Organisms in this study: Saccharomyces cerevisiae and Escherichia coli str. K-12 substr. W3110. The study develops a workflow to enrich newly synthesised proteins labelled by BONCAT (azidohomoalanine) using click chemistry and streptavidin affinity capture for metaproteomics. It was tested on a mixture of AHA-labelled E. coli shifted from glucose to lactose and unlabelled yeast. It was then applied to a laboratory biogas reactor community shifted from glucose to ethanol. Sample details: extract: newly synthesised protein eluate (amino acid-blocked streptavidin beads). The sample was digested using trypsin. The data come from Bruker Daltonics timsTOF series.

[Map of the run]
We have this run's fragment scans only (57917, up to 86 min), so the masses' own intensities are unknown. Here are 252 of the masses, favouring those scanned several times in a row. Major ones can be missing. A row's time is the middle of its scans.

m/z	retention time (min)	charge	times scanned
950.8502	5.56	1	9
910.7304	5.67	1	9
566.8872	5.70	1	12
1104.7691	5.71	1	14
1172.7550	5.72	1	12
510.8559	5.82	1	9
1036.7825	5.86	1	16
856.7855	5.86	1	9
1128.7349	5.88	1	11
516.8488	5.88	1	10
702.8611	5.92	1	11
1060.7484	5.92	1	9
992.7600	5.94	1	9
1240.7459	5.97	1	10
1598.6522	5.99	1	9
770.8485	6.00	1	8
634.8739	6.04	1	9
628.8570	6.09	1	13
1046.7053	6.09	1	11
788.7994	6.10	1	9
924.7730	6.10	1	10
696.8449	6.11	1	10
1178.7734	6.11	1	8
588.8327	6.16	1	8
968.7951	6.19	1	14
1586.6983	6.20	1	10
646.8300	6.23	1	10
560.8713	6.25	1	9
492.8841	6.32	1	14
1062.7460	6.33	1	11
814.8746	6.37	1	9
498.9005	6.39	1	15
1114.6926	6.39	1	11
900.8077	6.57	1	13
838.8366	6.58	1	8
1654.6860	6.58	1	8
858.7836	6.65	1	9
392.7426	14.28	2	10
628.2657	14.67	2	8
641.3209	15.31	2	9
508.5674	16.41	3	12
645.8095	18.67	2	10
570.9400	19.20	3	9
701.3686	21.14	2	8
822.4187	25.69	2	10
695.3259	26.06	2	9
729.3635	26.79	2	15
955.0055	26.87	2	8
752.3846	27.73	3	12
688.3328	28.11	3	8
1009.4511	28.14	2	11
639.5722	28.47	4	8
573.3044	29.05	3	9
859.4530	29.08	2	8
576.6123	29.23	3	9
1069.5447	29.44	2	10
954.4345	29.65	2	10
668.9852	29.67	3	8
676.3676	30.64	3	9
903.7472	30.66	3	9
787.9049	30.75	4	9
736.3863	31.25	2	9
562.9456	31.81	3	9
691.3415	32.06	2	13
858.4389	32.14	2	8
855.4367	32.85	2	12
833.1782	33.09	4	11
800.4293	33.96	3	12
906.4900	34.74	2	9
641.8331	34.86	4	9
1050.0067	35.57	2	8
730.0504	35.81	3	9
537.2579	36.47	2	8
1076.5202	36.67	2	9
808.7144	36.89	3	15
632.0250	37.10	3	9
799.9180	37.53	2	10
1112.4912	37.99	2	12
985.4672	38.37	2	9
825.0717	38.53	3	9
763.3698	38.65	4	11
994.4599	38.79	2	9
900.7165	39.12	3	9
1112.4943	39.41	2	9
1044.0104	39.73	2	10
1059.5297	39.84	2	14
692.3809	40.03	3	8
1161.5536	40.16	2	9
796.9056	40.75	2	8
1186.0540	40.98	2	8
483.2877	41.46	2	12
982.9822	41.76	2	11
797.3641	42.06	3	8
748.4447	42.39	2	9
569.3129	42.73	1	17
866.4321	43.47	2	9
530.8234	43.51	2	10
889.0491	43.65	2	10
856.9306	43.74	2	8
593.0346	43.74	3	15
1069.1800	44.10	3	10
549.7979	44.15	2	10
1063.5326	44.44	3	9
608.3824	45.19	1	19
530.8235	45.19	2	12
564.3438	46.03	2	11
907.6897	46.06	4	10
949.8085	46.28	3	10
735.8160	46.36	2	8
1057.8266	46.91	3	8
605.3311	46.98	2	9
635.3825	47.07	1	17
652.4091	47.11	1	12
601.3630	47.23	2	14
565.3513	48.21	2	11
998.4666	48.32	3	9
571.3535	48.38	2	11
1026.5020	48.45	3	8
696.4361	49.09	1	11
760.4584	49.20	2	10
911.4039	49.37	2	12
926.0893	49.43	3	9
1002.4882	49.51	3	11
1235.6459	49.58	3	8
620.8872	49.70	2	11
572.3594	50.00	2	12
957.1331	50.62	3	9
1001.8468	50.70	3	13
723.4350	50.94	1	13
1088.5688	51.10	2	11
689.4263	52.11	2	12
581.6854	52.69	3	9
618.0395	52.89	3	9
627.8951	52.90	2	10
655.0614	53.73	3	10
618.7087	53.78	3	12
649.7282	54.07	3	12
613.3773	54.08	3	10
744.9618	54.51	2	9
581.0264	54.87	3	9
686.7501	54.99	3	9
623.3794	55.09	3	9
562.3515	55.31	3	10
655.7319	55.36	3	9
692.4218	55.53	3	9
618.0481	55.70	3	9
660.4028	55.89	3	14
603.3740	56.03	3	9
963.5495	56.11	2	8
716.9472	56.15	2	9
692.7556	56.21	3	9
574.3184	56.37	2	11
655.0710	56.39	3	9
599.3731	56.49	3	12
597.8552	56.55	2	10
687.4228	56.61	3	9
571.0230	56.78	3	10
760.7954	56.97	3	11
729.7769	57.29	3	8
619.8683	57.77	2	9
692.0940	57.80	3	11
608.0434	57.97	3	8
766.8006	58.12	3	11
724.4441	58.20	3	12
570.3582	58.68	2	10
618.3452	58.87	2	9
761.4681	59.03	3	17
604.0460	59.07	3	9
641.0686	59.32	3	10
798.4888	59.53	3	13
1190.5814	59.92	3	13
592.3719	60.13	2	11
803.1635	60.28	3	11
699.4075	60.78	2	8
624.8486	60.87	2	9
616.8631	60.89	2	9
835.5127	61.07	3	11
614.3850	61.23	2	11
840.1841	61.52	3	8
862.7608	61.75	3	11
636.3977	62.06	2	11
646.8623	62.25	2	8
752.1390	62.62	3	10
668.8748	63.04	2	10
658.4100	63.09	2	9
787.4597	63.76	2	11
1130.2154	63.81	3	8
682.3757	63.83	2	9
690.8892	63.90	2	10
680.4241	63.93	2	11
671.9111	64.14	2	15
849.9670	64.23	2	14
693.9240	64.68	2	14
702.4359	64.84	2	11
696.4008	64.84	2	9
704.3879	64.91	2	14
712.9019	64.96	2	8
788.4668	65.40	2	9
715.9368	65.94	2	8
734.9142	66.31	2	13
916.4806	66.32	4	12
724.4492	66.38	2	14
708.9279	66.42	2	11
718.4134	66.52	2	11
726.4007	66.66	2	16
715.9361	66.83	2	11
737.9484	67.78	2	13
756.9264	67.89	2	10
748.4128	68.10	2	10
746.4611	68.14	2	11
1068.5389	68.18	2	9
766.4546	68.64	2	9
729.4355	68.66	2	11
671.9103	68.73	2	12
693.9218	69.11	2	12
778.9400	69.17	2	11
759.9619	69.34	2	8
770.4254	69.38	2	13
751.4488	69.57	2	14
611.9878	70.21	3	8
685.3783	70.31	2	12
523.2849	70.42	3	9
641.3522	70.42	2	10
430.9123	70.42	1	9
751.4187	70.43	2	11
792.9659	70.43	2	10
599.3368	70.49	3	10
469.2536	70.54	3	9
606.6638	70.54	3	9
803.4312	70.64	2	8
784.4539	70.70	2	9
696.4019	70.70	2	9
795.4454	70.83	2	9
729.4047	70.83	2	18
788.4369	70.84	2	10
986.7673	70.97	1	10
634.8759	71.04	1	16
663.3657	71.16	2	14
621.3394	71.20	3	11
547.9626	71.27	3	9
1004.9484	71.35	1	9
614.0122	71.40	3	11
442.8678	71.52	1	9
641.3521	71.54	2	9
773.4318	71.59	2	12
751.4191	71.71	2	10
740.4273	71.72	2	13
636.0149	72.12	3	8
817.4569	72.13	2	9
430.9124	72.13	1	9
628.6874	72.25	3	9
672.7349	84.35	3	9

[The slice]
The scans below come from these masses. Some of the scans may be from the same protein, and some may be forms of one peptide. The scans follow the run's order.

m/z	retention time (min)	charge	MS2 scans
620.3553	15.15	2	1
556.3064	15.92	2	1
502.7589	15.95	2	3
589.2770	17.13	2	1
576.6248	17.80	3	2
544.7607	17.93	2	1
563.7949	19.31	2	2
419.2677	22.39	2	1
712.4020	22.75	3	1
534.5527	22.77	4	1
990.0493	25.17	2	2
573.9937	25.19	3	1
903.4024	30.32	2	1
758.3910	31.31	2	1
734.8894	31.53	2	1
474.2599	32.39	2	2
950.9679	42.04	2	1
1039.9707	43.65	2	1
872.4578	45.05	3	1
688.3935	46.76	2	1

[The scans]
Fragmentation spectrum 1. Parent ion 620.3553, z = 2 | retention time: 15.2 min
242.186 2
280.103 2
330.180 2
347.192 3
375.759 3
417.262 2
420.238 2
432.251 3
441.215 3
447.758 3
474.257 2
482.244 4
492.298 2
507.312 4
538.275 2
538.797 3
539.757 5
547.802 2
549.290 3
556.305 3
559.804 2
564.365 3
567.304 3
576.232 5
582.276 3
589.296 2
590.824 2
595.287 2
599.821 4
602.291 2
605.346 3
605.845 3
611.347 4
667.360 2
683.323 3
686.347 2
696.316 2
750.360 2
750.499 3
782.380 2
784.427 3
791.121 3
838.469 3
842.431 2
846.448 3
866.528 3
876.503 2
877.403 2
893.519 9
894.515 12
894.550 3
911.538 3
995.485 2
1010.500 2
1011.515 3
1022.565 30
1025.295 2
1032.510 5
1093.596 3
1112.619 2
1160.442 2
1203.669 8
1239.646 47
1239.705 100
Assignment: KLRPSPVDEAK
ID confidence: 0.99
Source protein: Phosphoenolpyruvate carboxylase (ppc, P00864)
Assignments: b2 = 242.19; y3 = 347.19; b10-NH3(2+) = 538.80; y10-NH3(2+) = 547.80; y10(2+) = 556.31; b5-H2O = 564.37; parent-H2O(2+) = 611.35; y8 = 842.43; b8-NH3 = 876.50; b8 = 893.52; b9 = 1022.57; b10 = 1093.60; parent = 1239.71

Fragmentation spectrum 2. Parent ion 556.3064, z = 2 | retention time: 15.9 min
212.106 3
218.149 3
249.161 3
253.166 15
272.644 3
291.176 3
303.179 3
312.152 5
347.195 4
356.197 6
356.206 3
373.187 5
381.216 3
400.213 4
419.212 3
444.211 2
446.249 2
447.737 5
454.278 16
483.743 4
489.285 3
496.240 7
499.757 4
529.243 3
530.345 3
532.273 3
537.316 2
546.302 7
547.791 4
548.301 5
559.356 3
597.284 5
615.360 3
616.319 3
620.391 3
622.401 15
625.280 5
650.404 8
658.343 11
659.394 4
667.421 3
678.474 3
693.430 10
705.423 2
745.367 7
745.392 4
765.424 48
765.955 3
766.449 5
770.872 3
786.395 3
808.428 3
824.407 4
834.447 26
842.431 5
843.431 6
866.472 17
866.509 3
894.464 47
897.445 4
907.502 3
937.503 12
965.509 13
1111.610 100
Compared with scan 1, this peptide measures about 128.10 Da lighter. The peaks in common include that scan's y3 and y8. Shifted by that mass: scan 1's b8 to 765.42 (b7 here), b9 to 894.46 (b8 here), b10 to 965.51 (b9 here).
Assignment: LRPSPVDEAK
ID confidence: 0.99
Source protein: Phosphoenolpyruvate carboxylase (ppc, P00864)
Assignments: y2 = 218.15; b2-NH3 = 253.17; y3 = 347.20; y7(2+) = 373.19; int. PSPV = 381.22; y4-H2O = 444.21; b8(2+) = 447.74; b4 = 454.28; int. PSPVD = 496.24; y9(2+) = 499.76; parent-NH3(2+) = 547.79; a6 = 622.40; int. PSPVDE = 625.28; b6 = 650.40; y6 = 658.34; y7 = 745.37; b7 = 765.42; y8-H2O = 824.41; y8 = 842.43; y8 isotope = 843.43; a8 = 866.47; b8 = 894.46; a9 = 937.50; b9 = 965.51; parent = 1111.61

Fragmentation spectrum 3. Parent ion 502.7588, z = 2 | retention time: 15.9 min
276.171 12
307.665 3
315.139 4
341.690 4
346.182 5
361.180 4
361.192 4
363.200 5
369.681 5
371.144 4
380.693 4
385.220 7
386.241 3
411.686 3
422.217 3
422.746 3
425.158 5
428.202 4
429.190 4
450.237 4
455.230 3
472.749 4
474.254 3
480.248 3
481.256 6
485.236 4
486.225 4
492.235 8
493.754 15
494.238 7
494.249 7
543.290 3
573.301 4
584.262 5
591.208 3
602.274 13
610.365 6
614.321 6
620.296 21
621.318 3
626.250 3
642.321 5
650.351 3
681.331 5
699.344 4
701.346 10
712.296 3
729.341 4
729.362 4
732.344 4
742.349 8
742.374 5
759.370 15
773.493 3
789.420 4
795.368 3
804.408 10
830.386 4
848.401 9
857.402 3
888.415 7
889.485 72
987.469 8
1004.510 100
Assignment: DIRQESTR
ID confidence: 0.99
Source protein: Phosphoenolpyruvate carboxylase (ppc, P00864)
Assignments: y2 = 276.17; y3 = 363.20; b3 = 385.22; y4 = 492.24; parent-H2O(2+) = 493.75; parent-NH3(2+) = 494.25; y5 = 620.30; b5 = 642.32; b6 = 729.36; y6-NH3 = 759.37; b7 = 830.39; y7 = 889.49; parent = 1004.51

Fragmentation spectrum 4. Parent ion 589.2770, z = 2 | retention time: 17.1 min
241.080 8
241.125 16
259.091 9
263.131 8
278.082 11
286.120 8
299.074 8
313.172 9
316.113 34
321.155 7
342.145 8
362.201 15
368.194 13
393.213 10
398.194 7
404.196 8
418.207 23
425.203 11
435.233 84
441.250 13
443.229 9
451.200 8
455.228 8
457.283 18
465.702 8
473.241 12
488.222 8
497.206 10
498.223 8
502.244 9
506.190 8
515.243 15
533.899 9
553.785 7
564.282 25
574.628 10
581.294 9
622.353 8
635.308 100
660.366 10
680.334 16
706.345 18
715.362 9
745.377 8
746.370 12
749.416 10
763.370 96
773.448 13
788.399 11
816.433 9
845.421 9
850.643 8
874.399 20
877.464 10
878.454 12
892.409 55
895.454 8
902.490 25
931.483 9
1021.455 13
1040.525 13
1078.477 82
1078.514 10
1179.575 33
Assignment: VGEEGAAEPYR
ID confidence: 0.99
Source protein: Phosphoenolpyruvate carboxylase (ppc, P00864)
Assignments: int. EE-H2O = 241.08; int. EE = 259.09; int. GEE = 316.11; y2-NH3 = 321.16; y3-NH3 = 418.21; y3 = 435.23; y4 = 564.28; y5 = 635.31; y6 = 706.35; y7 = 763.37; y8-H2O = 874.40; y8 = 892.41; y9 = 1021.46; y10 = 1078.48

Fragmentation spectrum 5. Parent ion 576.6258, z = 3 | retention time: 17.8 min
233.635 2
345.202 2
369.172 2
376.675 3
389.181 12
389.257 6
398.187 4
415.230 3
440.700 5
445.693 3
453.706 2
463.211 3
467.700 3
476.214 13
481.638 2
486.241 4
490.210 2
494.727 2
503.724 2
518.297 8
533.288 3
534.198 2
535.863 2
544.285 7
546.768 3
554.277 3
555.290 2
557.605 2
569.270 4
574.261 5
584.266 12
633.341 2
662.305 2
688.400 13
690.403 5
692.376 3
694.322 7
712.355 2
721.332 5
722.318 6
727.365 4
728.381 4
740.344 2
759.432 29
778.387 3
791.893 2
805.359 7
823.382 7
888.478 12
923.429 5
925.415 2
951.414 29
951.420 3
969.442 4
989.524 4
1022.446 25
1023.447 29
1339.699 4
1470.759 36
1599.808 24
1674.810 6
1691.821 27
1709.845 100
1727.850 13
Assignment: QESTRHTEALGELTR
ID confidence: 0.99
Source protein: Phosphoenolpyruvate carboxylase (ppc, P00864)
Assignments: y3 = 389.26; b8-H2O(2+) = 476.21; y4 = 518.30; y10-NH3(2+) = 555.29; y11-NH3(2+) = 633.34; y6 = 688.40; y12(2+) = 692.38; b6-H2O = 721.33; b6-NH3 = 722.32; y13-NH3(2+) = 727.37; y7 = 759.43; y14-NH3(2+) = 791.89; b7-NH3 = 823.38; y8 = 888.48; b8-H2O = 951.42; b8 = 969.44; y9 = 989.52; b9-H2O = 1022.45; b9-NH3 = 1023.45; y13 = 1470.76; y14 = 1599.81

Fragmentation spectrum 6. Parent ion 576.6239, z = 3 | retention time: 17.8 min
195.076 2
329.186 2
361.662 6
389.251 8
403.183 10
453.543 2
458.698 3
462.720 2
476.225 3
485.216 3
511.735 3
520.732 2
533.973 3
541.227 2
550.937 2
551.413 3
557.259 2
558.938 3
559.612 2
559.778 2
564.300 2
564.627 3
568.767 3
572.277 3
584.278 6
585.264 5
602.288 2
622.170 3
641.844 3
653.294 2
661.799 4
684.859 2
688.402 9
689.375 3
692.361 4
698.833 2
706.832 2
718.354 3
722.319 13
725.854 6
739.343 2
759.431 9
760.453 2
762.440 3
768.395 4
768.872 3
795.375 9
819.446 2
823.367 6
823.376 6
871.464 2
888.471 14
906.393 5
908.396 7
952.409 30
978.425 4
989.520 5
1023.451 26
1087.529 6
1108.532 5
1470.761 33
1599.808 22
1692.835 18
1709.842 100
Same precursor as scan 5 and at about the same time. Recurring here: that scan's y3, y6, y7, y8, y9, y12(2+), y13 and y14.
Assignment: QESTRHTEALGELTR
ID confidence: 0.99
Source protein: Phosphoenolpyruvate carboxylase (ppc, P00864)
Assignments: b6-NH3(2+) = 361.66; y3 = 389.25; b8-H2O(2+) = 476.23; b8(2+) = 485.22; b9-H2O(2+) = 511.74; b9(2+) = 520.73; b10-NH3(2+) = 568.77; b5-H2O = 584.28; b5-NH3 = 585.26; b5 = 602.29; y11(2+) = 641.84; b12-NH3(2+) = 661.80; y6 = 688.40; y12(2+) = 692.36; b13-NH3(2+) = 718.35; b6-NH3 = 722.32; b6 = 739.34; y7 = 759.43; b14-NH3(2+) = 768.87; b7-NH3 = 823.37; y8-NH3 = 871.46; y8 = 888.47; b8-NH3 = 952.41; y9 = 989.52; b9-NH3 = 1023.45; y13 = 1470.76; y14 = 1599.81

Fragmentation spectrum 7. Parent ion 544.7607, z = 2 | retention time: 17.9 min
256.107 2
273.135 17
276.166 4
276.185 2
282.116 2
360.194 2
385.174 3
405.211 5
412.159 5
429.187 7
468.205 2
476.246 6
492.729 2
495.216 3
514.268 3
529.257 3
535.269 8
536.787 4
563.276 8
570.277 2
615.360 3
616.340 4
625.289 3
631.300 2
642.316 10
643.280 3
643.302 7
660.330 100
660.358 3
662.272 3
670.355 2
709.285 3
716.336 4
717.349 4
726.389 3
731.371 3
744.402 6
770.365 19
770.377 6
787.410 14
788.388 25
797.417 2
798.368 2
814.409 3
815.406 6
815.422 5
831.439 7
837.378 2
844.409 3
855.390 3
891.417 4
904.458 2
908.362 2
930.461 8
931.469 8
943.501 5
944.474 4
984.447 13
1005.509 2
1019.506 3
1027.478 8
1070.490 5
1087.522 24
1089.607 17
Assignment: NWQPSAETR
ID confidence: 0.99
Source protein: Phosphoenolpyruvate carboxylase (ppc, P00864)
Assignments: a2 = 273.14; y2 = 276.17; int. PSAE = 385.17; y3 = 405.21; b3-NH3 = 412.16; b3 = 429.19; y4 = 476.25; y5 = 563.28; y6-H2O = 642.32; y6-NH3 = 643.30; y6 = 660.33; y7-H2O = 770.38; y7 = 788.39

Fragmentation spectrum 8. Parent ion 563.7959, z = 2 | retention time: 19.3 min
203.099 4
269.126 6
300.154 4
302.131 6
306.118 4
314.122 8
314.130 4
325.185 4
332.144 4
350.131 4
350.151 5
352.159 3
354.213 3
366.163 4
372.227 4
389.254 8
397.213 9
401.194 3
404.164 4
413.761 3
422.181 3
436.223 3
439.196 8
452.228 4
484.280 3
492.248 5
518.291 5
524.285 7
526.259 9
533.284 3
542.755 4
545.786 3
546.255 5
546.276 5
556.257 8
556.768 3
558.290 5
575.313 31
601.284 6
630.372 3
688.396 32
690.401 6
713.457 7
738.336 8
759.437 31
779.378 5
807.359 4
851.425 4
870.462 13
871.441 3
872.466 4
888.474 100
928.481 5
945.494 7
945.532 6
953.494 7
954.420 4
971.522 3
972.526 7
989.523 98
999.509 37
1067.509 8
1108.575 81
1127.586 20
Relative to scan 6, the neutral mass is about 601.27 Da lighter. The peaks in common include that scan's y3, y6, y7, y8 and y9.
Assignment: HTEALGELTR
ID confidence: 0.99
Source protein: Phosphoenolpyruvate carboxylase (ppc, P00864)
Assignments: int. LGE = 300.15; int. TEA = 302.13; y3-NH3 = 372.23; y3 = 389.25; y8-NH3(2+) = 436.22; b4 = 439.20; y4 = 518.29; y5-NH3 = 558.29; y5 = 575.31; y6 = 688.40; b7 = 738.34; y7 = 759.44; b8 = 851.43; y8-H2O = 870.46; y8-NH3 = 871.44; y8 = 888.47; y9-H2O = 971.52; y9 = 989.52

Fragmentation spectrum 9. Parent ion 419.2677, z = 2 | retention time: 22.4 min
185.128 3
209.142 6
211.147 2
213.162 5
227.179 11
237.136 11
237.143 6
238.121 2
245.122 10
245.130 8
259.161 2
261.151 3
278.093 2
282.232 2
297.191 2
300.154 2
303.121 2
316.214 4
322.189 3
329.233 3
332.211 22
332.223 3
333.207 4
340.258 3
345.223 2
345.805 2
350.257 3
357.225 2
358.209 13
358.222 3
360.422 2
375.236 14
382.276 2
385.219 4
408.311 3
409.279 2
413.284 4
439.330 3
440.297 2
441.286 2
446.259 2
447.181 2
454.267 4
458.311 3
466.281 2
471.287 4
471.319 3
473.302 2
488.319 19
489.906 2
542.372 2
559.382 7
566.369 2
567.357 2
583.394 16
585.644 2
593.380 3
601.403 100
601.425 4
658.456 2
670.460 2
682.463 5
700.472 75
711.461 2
Assignment: HVLLLSR
ID confidence: 0.98
Source protein: Phosphoenolpyruvate carboxylase (ppc, P00864)
Assignments: a2 = 209.14; int. VL = 213.16; b2 = 237.14; y2-NH3 = 245.12; b6(2+) = 332.21; int. LLL = 340.26; y3-H2O = 357.23; y3-NH3 = 358.21; y3 = 375.24; int. VLLL = 439.33; y4-NH3 = 471.29; y4 = 488.32; y5-H2O = 583.39; y5 = 601.40; y6-H2O = 682.46; y6 = 700.47

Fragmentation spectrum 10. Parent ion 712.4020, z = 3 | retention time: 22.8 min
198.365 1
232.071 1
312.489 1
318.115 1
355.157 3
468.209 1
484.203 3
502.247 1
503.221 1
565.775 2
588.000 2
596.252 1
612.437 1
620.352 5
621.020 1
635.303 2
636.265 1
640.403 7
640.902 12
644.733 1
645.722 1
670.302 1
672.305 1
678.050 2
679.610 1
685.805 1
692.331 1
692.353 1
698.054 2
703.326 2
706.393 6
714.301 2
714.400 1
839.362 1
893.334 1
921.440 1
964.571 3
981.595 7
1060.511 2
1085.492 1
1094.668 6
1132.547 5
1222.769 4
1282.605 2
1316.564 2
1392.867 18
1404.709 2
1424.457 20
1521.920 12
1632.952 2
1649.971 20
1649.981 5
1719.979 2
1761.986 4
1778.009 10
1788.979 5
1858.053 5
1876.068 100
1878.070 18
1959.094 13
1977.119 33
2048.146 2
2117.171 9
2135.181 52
Assignment: SATPEQELGKLPLGSRPAKR
ID confidence: 0.99
Source protein: Phosphoenolpyruvate carboxylase (ppc, P00864)
Assignments: int. PEQ = 355.16; b5-H2O = 468.21; int. PEQE = 484.20; y12(2+) = 640.40; parent-H2O(3+) = 706.39; b8-NH3 = 839.36; y9-NH3 = 964.57; y9 = 981.60; y10 = 1094.67; y11 = 1222.77; y13 = 1392.87; b14-NH3 = 1404.71; y14 = 1521.92; y15-NH3 = 1632.95; y15 = 1649.98; y16-NH3 = 1761.99; y17-H2O = 1858.05; y17 = 1876.07; y18-H2O = 1959.09; y18 = 1977.12; y19 = 2048.15; parent = 2135.18

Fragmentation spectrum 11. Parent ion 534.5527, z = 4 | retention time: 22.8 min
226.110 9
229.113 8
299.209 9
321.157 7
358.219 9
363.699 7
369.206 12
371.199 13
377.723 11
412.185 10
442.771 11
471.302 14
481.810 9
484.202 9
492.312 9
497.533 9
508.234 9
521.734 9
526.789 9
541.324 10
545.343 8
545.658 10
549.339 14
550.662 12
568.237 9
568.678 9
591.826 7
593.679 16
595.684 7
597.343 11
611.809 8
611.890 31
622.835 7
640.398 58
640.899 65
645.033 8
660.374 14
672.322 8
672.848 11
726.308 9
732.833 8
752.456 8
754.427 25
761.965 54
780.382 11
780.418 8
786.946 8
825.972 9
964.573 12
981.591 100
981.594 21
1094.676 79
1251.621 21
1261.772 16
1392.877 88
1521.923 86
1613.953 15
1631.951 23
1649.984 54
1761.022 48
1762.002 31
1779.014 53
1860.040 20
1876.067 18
The same neutral mass as scan 10, at another charge and at about the same time. Shared peaks include that scan's y9, y10, y12(2+), y13, y14, y15 and y17.
Assignment: SATPEQELGKLPLGSRPAKR
ID confidence: 0.99
Source protein: Phosphoenolpyruvate carboxylase (ppc, P00864)
Assignments: int. LGK = 299.21; y7-NH3(2+) = 377.72; y8(2+) = 442.77; y4 = 471.30; int. PEQE = 484.20; y15(3+) = 550.66; y16(3+) = 593.68; y11(2+) = 611.89; y12(2+) = 640.40; y12(2+) isotope = 640.90; y14-H2O(2+) = 752.46; y7-NH3 = 754.43; y9-NH3 = 964.57; y9 = 981.59; y10 = 1094.68; y12-H2O = 1261.77; y13 = 1392.88; y14 = 1521.92; y15-H2O = 1631.95; y15 = 1649.98; y16-H2O = 1761.02; y16-NH3 = 1762.00; y16 = 1779.01; y17 = 1876.07

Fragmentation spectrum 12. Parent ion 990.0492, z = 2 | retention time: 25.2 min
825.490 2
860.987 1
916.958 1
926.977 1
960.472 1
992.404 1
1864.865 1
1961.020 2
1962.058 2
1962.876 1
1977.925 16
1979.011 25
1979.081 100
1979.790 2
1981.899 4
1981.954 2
Assignment: SATPEQELGKLPLGSRPAK
ID confidence: 0.60
Source protein: Phosphoenolpyruvate carboxylase (ppc, P00864), if the peptide is right
Assignments: y8 = 825.49; parent = 1979.08

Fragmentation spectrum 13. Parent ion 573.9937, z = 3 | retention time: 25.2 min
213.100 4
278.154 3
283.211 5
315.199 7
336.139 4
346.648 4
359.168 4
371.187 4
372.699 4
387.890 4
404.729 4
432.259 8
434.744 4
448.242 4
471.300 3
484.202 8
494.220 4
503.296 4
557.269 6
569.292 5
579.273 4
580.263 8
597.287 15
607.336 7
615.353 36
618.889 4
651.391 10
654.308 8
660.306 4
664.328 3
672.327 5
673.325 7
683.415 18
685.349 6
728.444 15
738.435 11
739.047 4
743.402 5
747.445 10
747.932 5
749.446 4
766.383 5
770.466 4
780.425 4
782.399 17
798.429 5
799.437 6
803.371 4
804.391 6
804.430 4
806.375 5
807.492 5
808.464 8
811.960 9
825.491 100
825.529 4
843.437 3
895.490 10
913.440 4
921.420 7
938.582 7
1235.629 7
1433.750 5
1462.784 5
Assignment: PEQELGKLPLGSRPAK
ID confidence: 0.99
Source protein: Phosphoenolpyruvate carboxylase (ppc, P00864)
Assignments: y3 = 315.20; b8(2+) = 448.24; y4 = 471.30; b4 = 484.20; a5 = 569.29; b5-H2O = 579.27; b5-NH3 = 580.26; b5 = 597.29; y6 = 615.35; y12(2+) = 618.89; b6 = 654.31; y13(2+) = 683.42; y7 = 728.44; y14-H2O(2+) = 738.44; b14-NH3(2+) = 743.40; y14(2+) = 747.45; b7 = 782.40; y8-H2O = 807.49; y8-NH3 = 808.46; y15(2+) = 811.96; y8 = 825.49; b8 = 895.49; y9 = 938.58

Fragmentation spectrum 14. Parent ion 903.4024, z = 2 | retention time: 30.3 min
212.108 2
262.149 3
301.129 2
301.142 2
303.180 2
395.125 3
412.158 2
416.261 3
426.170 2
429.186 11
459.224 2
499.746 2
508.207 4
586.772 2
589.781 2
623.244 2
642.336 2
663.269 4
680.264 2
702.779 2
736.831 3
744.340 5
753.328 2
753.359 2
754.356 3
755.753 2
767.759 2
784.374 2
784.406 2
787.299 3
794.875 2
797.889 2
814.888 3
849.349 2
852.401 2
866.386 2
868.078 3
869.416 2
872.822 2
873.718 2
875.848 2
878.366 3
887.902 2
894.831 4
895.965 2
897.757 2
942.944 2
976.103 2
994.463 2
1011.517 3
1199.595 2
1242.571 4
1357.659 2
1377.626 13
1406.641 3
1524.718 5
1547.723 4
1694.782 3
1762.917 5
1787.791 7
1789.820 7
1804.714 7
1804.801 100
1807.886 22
Assignment: unassigned

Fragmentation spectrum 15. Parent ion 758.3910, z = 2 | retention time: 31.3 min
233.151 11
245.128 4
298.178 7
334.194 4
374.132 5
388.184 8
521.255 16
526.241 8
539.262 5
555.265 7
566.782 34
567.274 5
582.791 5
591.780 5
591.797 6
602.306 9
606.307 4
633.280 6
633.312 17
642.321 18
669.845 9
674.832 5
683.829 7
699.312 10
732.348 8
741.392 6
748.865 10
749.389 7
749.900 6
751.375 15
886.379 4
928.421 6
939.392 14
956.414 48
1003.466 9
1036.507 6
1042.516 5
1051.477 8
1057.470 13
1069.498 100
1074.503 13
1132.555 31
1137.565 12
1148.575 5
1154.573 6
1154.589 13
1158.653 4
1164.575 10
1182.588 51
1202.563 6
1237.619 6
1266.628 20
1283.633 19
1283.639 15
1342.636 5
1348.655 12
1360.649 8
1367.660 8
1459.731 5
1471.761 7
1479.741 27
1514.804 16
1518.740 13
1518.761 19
Assignment: AGNDANRQELLTTL
ID confidence: 0.85
Source protein: Phosphoenolpyruvate carboxylase (ppc, P00864)
Assignments: y2 = 233.15; y3 = 334.19; b10-H2O(2+) = 526.24; b11-H2O(2+) = 582.79; b11(2+) = 591.80; b12-H2O(2+) = 633.31; b12(2+) = 642.32; b13-H2O(2+) = 683.83; b7 = 699.31; parent-H2O(2+) = 749.39; a9 = 928.42; b9-NH3 = 939.39; b9 = 956.41; b10-H2O = 1051.48; b10 = 1069.50; a11 = 1154.59; y10 = 1158.65; b11-H2O = 1164.58; b11 = 1182.59; b12-NH3 = 1266.63; b12 = 1283.63; b13-NH3 = 1367.66

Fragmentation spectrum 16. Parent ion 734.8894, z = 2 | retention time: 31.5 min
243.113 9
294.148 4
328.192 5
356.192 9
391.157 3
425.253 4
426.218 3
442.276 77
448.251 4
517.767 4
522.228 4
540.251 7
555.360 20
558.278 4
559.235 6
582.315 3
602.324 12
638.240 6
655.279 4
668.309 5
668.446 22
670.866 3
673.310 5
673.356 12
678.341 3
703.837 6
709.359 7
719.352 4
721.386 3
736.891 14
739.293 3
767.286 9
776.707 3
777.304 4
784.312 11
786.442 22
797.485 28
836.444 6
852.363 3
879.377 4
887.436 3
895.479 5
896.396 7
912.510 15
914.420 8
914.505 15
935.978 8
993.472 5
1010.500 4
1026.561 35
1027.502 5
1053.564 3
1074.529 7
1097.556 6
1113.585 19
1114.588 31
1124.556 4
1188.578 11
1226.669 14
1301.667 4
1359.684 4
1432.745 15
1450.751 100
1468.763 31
Assignment: QNLSNDELLPVAR
ID confidence: 0.99
Source protein: Phosphoenolpyruvate carboxylase (ppc, P00864)
Assignments: b3 = 356.19; y4-NH3 = 425.25; y4 = 442.28; y8-NH3(2+) = 448.25; y5 = 555.36; y6 = 668.45; y12(2+) = 670.87; b7-NH3 = 784.31; y7 = 797.49; y8-NH3 = 895.48; y8 = 912.51; b8 = 914.42; y9 = 1026.56; b9 = 1027.50; y10 = 1113.59; b10 = 1124.56; y11 = 1226.67; parent = 1468.76

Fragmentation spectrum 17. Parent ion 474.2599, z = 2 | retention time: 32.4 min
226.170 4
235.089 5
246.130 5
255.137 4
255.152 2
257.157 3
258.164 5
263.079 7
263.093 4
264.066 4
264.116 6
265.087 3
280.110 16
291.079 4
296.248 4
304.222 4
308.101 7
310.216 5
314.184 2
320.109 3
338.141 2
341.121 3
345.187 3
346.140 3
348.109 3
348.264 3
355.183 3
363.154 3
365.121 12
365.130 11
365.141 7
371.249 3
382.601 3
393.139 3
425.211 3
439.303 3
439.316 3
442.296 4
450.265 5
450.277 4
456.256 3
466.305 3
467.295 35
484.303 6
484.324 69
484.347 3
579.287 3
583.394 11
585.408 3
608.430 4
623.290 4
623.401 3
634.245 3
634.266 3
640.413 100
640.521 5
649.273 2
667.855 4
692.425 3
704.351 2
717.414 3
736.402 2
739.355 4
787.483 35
Assignment: C[Carbamidomethyl]FGVPLVR
ID confidence: 0.99
Source protein: Phosphoenolpyruvate carboxylase (ppc, P00864)
Assignments: y2-NH3 = 257.16; a2 = 280.11; b3 = 365.13; y4-NH3 = 467.30; y4 = 484.32; y5 = 583.39; y6 = 640.41; y7 = 787.48

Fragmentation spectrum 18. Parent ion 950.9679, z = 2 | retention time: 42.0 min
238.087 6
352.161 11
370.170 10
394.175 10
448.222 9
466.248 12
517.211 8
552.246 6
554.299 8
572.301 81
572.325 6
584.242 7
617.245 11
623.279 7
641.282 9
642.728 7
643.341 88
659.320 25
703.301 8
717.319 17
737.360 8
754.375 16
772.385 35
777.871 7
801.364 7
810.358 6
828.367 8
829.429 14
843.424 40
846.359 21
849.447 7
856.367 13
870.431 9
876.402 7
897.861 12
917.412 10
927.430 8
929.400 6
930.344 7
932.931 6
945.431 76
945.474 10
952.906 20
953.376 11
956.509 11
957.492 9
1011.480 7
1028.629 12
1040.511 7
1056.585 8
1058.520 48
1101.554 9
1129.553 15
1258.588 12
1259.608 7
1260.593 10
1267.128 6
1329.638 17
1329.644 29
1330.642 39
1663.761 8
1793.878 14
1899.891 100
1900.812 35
Assignment: EVLDTC[Carbamidomethyl]QVIAEAPQGSIA
ID confidence: 0.90
Source protein: Phosphoenolpyruvate carboxylase (ppc, P00864)
Assignments: int. PQGS = 370.17; y6-H2O = 554.30; y6 = 572.30; y7 = 643.34; y8-H2O = 754.38; y8 = 772.39; b7-H2O = 828.37; y9 = 843.42; b7 = 846.36; b8-H2O = 927.43; b8 = 945.43; y10 = 956.51; b9-H2O = 1040.51; b9 = 1058.52; b10 = 1129.55; b11 = 1258.59; b12 = 1329.64; b17-H2O = 1793.88

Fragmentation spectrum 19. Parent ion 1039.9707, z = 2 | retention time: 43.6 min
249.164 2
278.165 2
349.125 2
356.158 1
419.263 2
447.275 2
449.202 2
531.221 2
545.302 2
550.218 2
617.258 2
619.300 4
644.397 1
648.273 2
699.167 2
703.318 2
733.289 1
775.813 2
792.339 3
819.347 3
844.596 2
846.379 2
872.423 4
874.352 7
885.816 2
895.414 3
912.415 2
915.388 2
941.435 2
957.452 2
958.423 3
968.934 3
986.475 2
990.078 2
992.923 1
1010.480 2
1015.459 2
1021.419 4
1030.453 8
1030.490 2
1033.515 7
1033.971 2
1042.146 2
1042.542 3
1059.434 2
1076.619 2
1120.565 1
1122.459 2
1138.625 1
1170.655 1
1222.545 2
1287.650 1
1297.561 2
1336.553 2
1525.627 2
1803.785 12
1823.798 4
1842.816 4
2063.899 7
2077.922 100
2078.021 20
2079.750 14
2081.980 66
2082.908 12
Assignment: YLGIGDYESWSEADKQAF
ID confidence: 0.65
Source protein: Phosphoenolpyruvate carboxylase (ppc, P00864), if the peptide is right
Assignments: a2 = 249.16; b6 = 619.30; y8 = 895.41; y17(2+) = 958.42; y11 = 1297.56; b16 = 1842.82

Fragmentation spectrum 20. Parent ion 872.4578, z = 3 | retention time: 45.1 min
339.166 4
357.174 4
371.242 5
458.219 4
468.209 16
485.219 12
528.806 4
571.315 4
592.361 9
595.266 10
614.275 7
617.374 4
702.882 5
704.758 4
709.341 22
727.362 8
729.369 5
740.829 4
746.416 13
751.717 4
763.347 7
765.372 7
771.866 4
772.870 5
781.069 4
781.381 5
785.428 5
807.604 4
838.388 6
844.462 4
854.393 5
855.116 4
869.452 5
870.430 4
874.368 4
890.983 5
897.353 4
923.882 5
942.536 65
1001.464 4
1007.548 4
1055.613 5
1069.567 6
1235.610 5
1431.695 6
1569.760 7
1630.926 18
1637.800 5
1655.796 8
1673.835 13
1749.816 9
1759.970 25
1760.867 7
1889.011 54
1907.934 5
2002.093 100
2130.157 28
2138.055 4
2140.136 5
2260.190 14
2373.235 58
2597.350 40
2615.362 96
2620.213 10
Assignment: ELNEQLEENLGYKLPVEFVPVR
ID confidence: 0.99
Source protein: Phosphoenolpyruvate carboxylase (ppc, P00864)
Assignments: b3-H2O = 339.17; b3 = 357.17; y3 = 371.24; b4-H2O = 468.21; y10(2+) = 592.36; b5 = 614.28; y5 = 617.37; b6 = 727.36; y6 = 746.42; b13-H2O(2+) = 771.87; b7-H2O = 838.39; y8 = 942.54; y9 = 1055.61; y14 = 1630.93; b14 = 1673.84; y15 = 1759.97; y16 = 1889.01; y17 = 2002.09; y18 = 2130.16; y20 = 2373.24; parent = 2615.36

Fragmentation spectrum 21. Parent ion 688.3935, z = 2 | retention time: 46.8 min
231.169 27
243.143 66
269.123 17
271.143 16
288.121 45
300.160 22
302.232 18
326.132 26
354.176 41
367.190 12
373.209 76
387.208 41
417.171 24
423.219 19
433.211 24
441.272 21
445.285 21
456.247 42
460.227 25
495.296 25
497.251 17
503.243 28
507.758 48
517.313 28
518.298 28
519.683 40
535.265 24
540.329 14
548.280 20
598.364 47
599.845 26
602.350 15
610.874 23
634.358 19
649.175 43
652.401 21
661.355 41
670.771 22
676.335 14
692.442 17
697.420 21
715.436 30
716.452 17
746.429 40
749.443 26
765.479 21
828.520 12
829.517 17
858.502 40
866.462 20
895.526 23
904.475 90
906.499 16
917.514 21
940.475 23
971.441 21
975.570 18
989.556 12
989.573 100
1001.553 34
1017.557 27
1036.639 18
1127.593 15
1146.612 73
Assignment: ATDLFLKDIQVL
ID confidence: 0.99
Source protein: Phosphoenolpyruvate carboxylase (ppc, P00864)
Assignments: y2 = 231.17; b3 = 288.12; b5 = 548.28; y10(2+) = 602.35; b6 = 661.36; y6-H2O = 697.42; y6 = 715.44; y7 = 828.52; b8 = 904.48; y8 = 975.57; b9 = 1017.56; b10-H2O = 1127.59

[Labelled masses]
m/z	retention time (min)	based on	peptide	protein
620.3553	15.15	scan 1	KLRPSPVDEAK	ppc
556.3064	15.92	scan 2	LRPSPVDEAK	ppc
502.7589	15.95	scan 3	DIRQESTR	ppc
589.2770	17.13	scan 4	VGEEGAAEPYR	ppc
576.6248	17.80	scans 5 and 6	QESTRHTEALGELTR	ppc
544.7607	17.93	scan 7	NWQPSAETR	ppc
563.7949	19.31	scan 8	HTEALGELTR	ppc
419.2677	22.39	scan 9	HVLLLSR	ppc
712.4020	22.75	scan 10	SATPEQELGKLPLGSRPAKR	ppc
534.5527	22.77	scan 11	SATPEQELGKLPLGSRPAKR	ppc
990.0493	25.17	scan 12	SATPEQELGKLPLGSRPAK (uncertain)	ppc, if the peptide is right
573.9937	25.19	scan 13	PEQELGKLPLGSRPAK	ppc
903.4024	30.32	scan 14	no label	-
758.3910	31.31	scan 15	AGNDANRQELLTTL	ppc
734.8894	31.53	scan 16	QNLSNDELLPVAR	ppc
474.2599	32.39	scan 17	C[Carbamidomethyl]FGVPLVR	ppc
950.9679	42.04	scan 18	EVLDTC[Carbamidomethyl]QVIAEAPQGSIA	ppc
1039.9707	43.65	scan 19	YLGIGDYESWSEADKQAF (uncertain)	ppc, if the peptide is right
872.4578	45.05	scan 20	ELNEQLEENLGYKLPVEFVPVR	ppc
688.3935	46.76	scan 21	ATDLFLKDIQVL	ppc

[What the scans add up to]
- Scans 1, 2, 3, 4, 5, 6, 7, 8, 9, 10, 11, 13, 15, 16, 17, 18, 20 and 21: 16 peptides of Phosphoenolpyruvate carboxylase (ppc, P00864). These scans cover residues 47-73, 193-203, 223-244, 266-272, 275-286, 303-313, 385-392, 394-411, 444-470 and 684-703 of its 883 residues. Scans 12 and 19 may belong here too.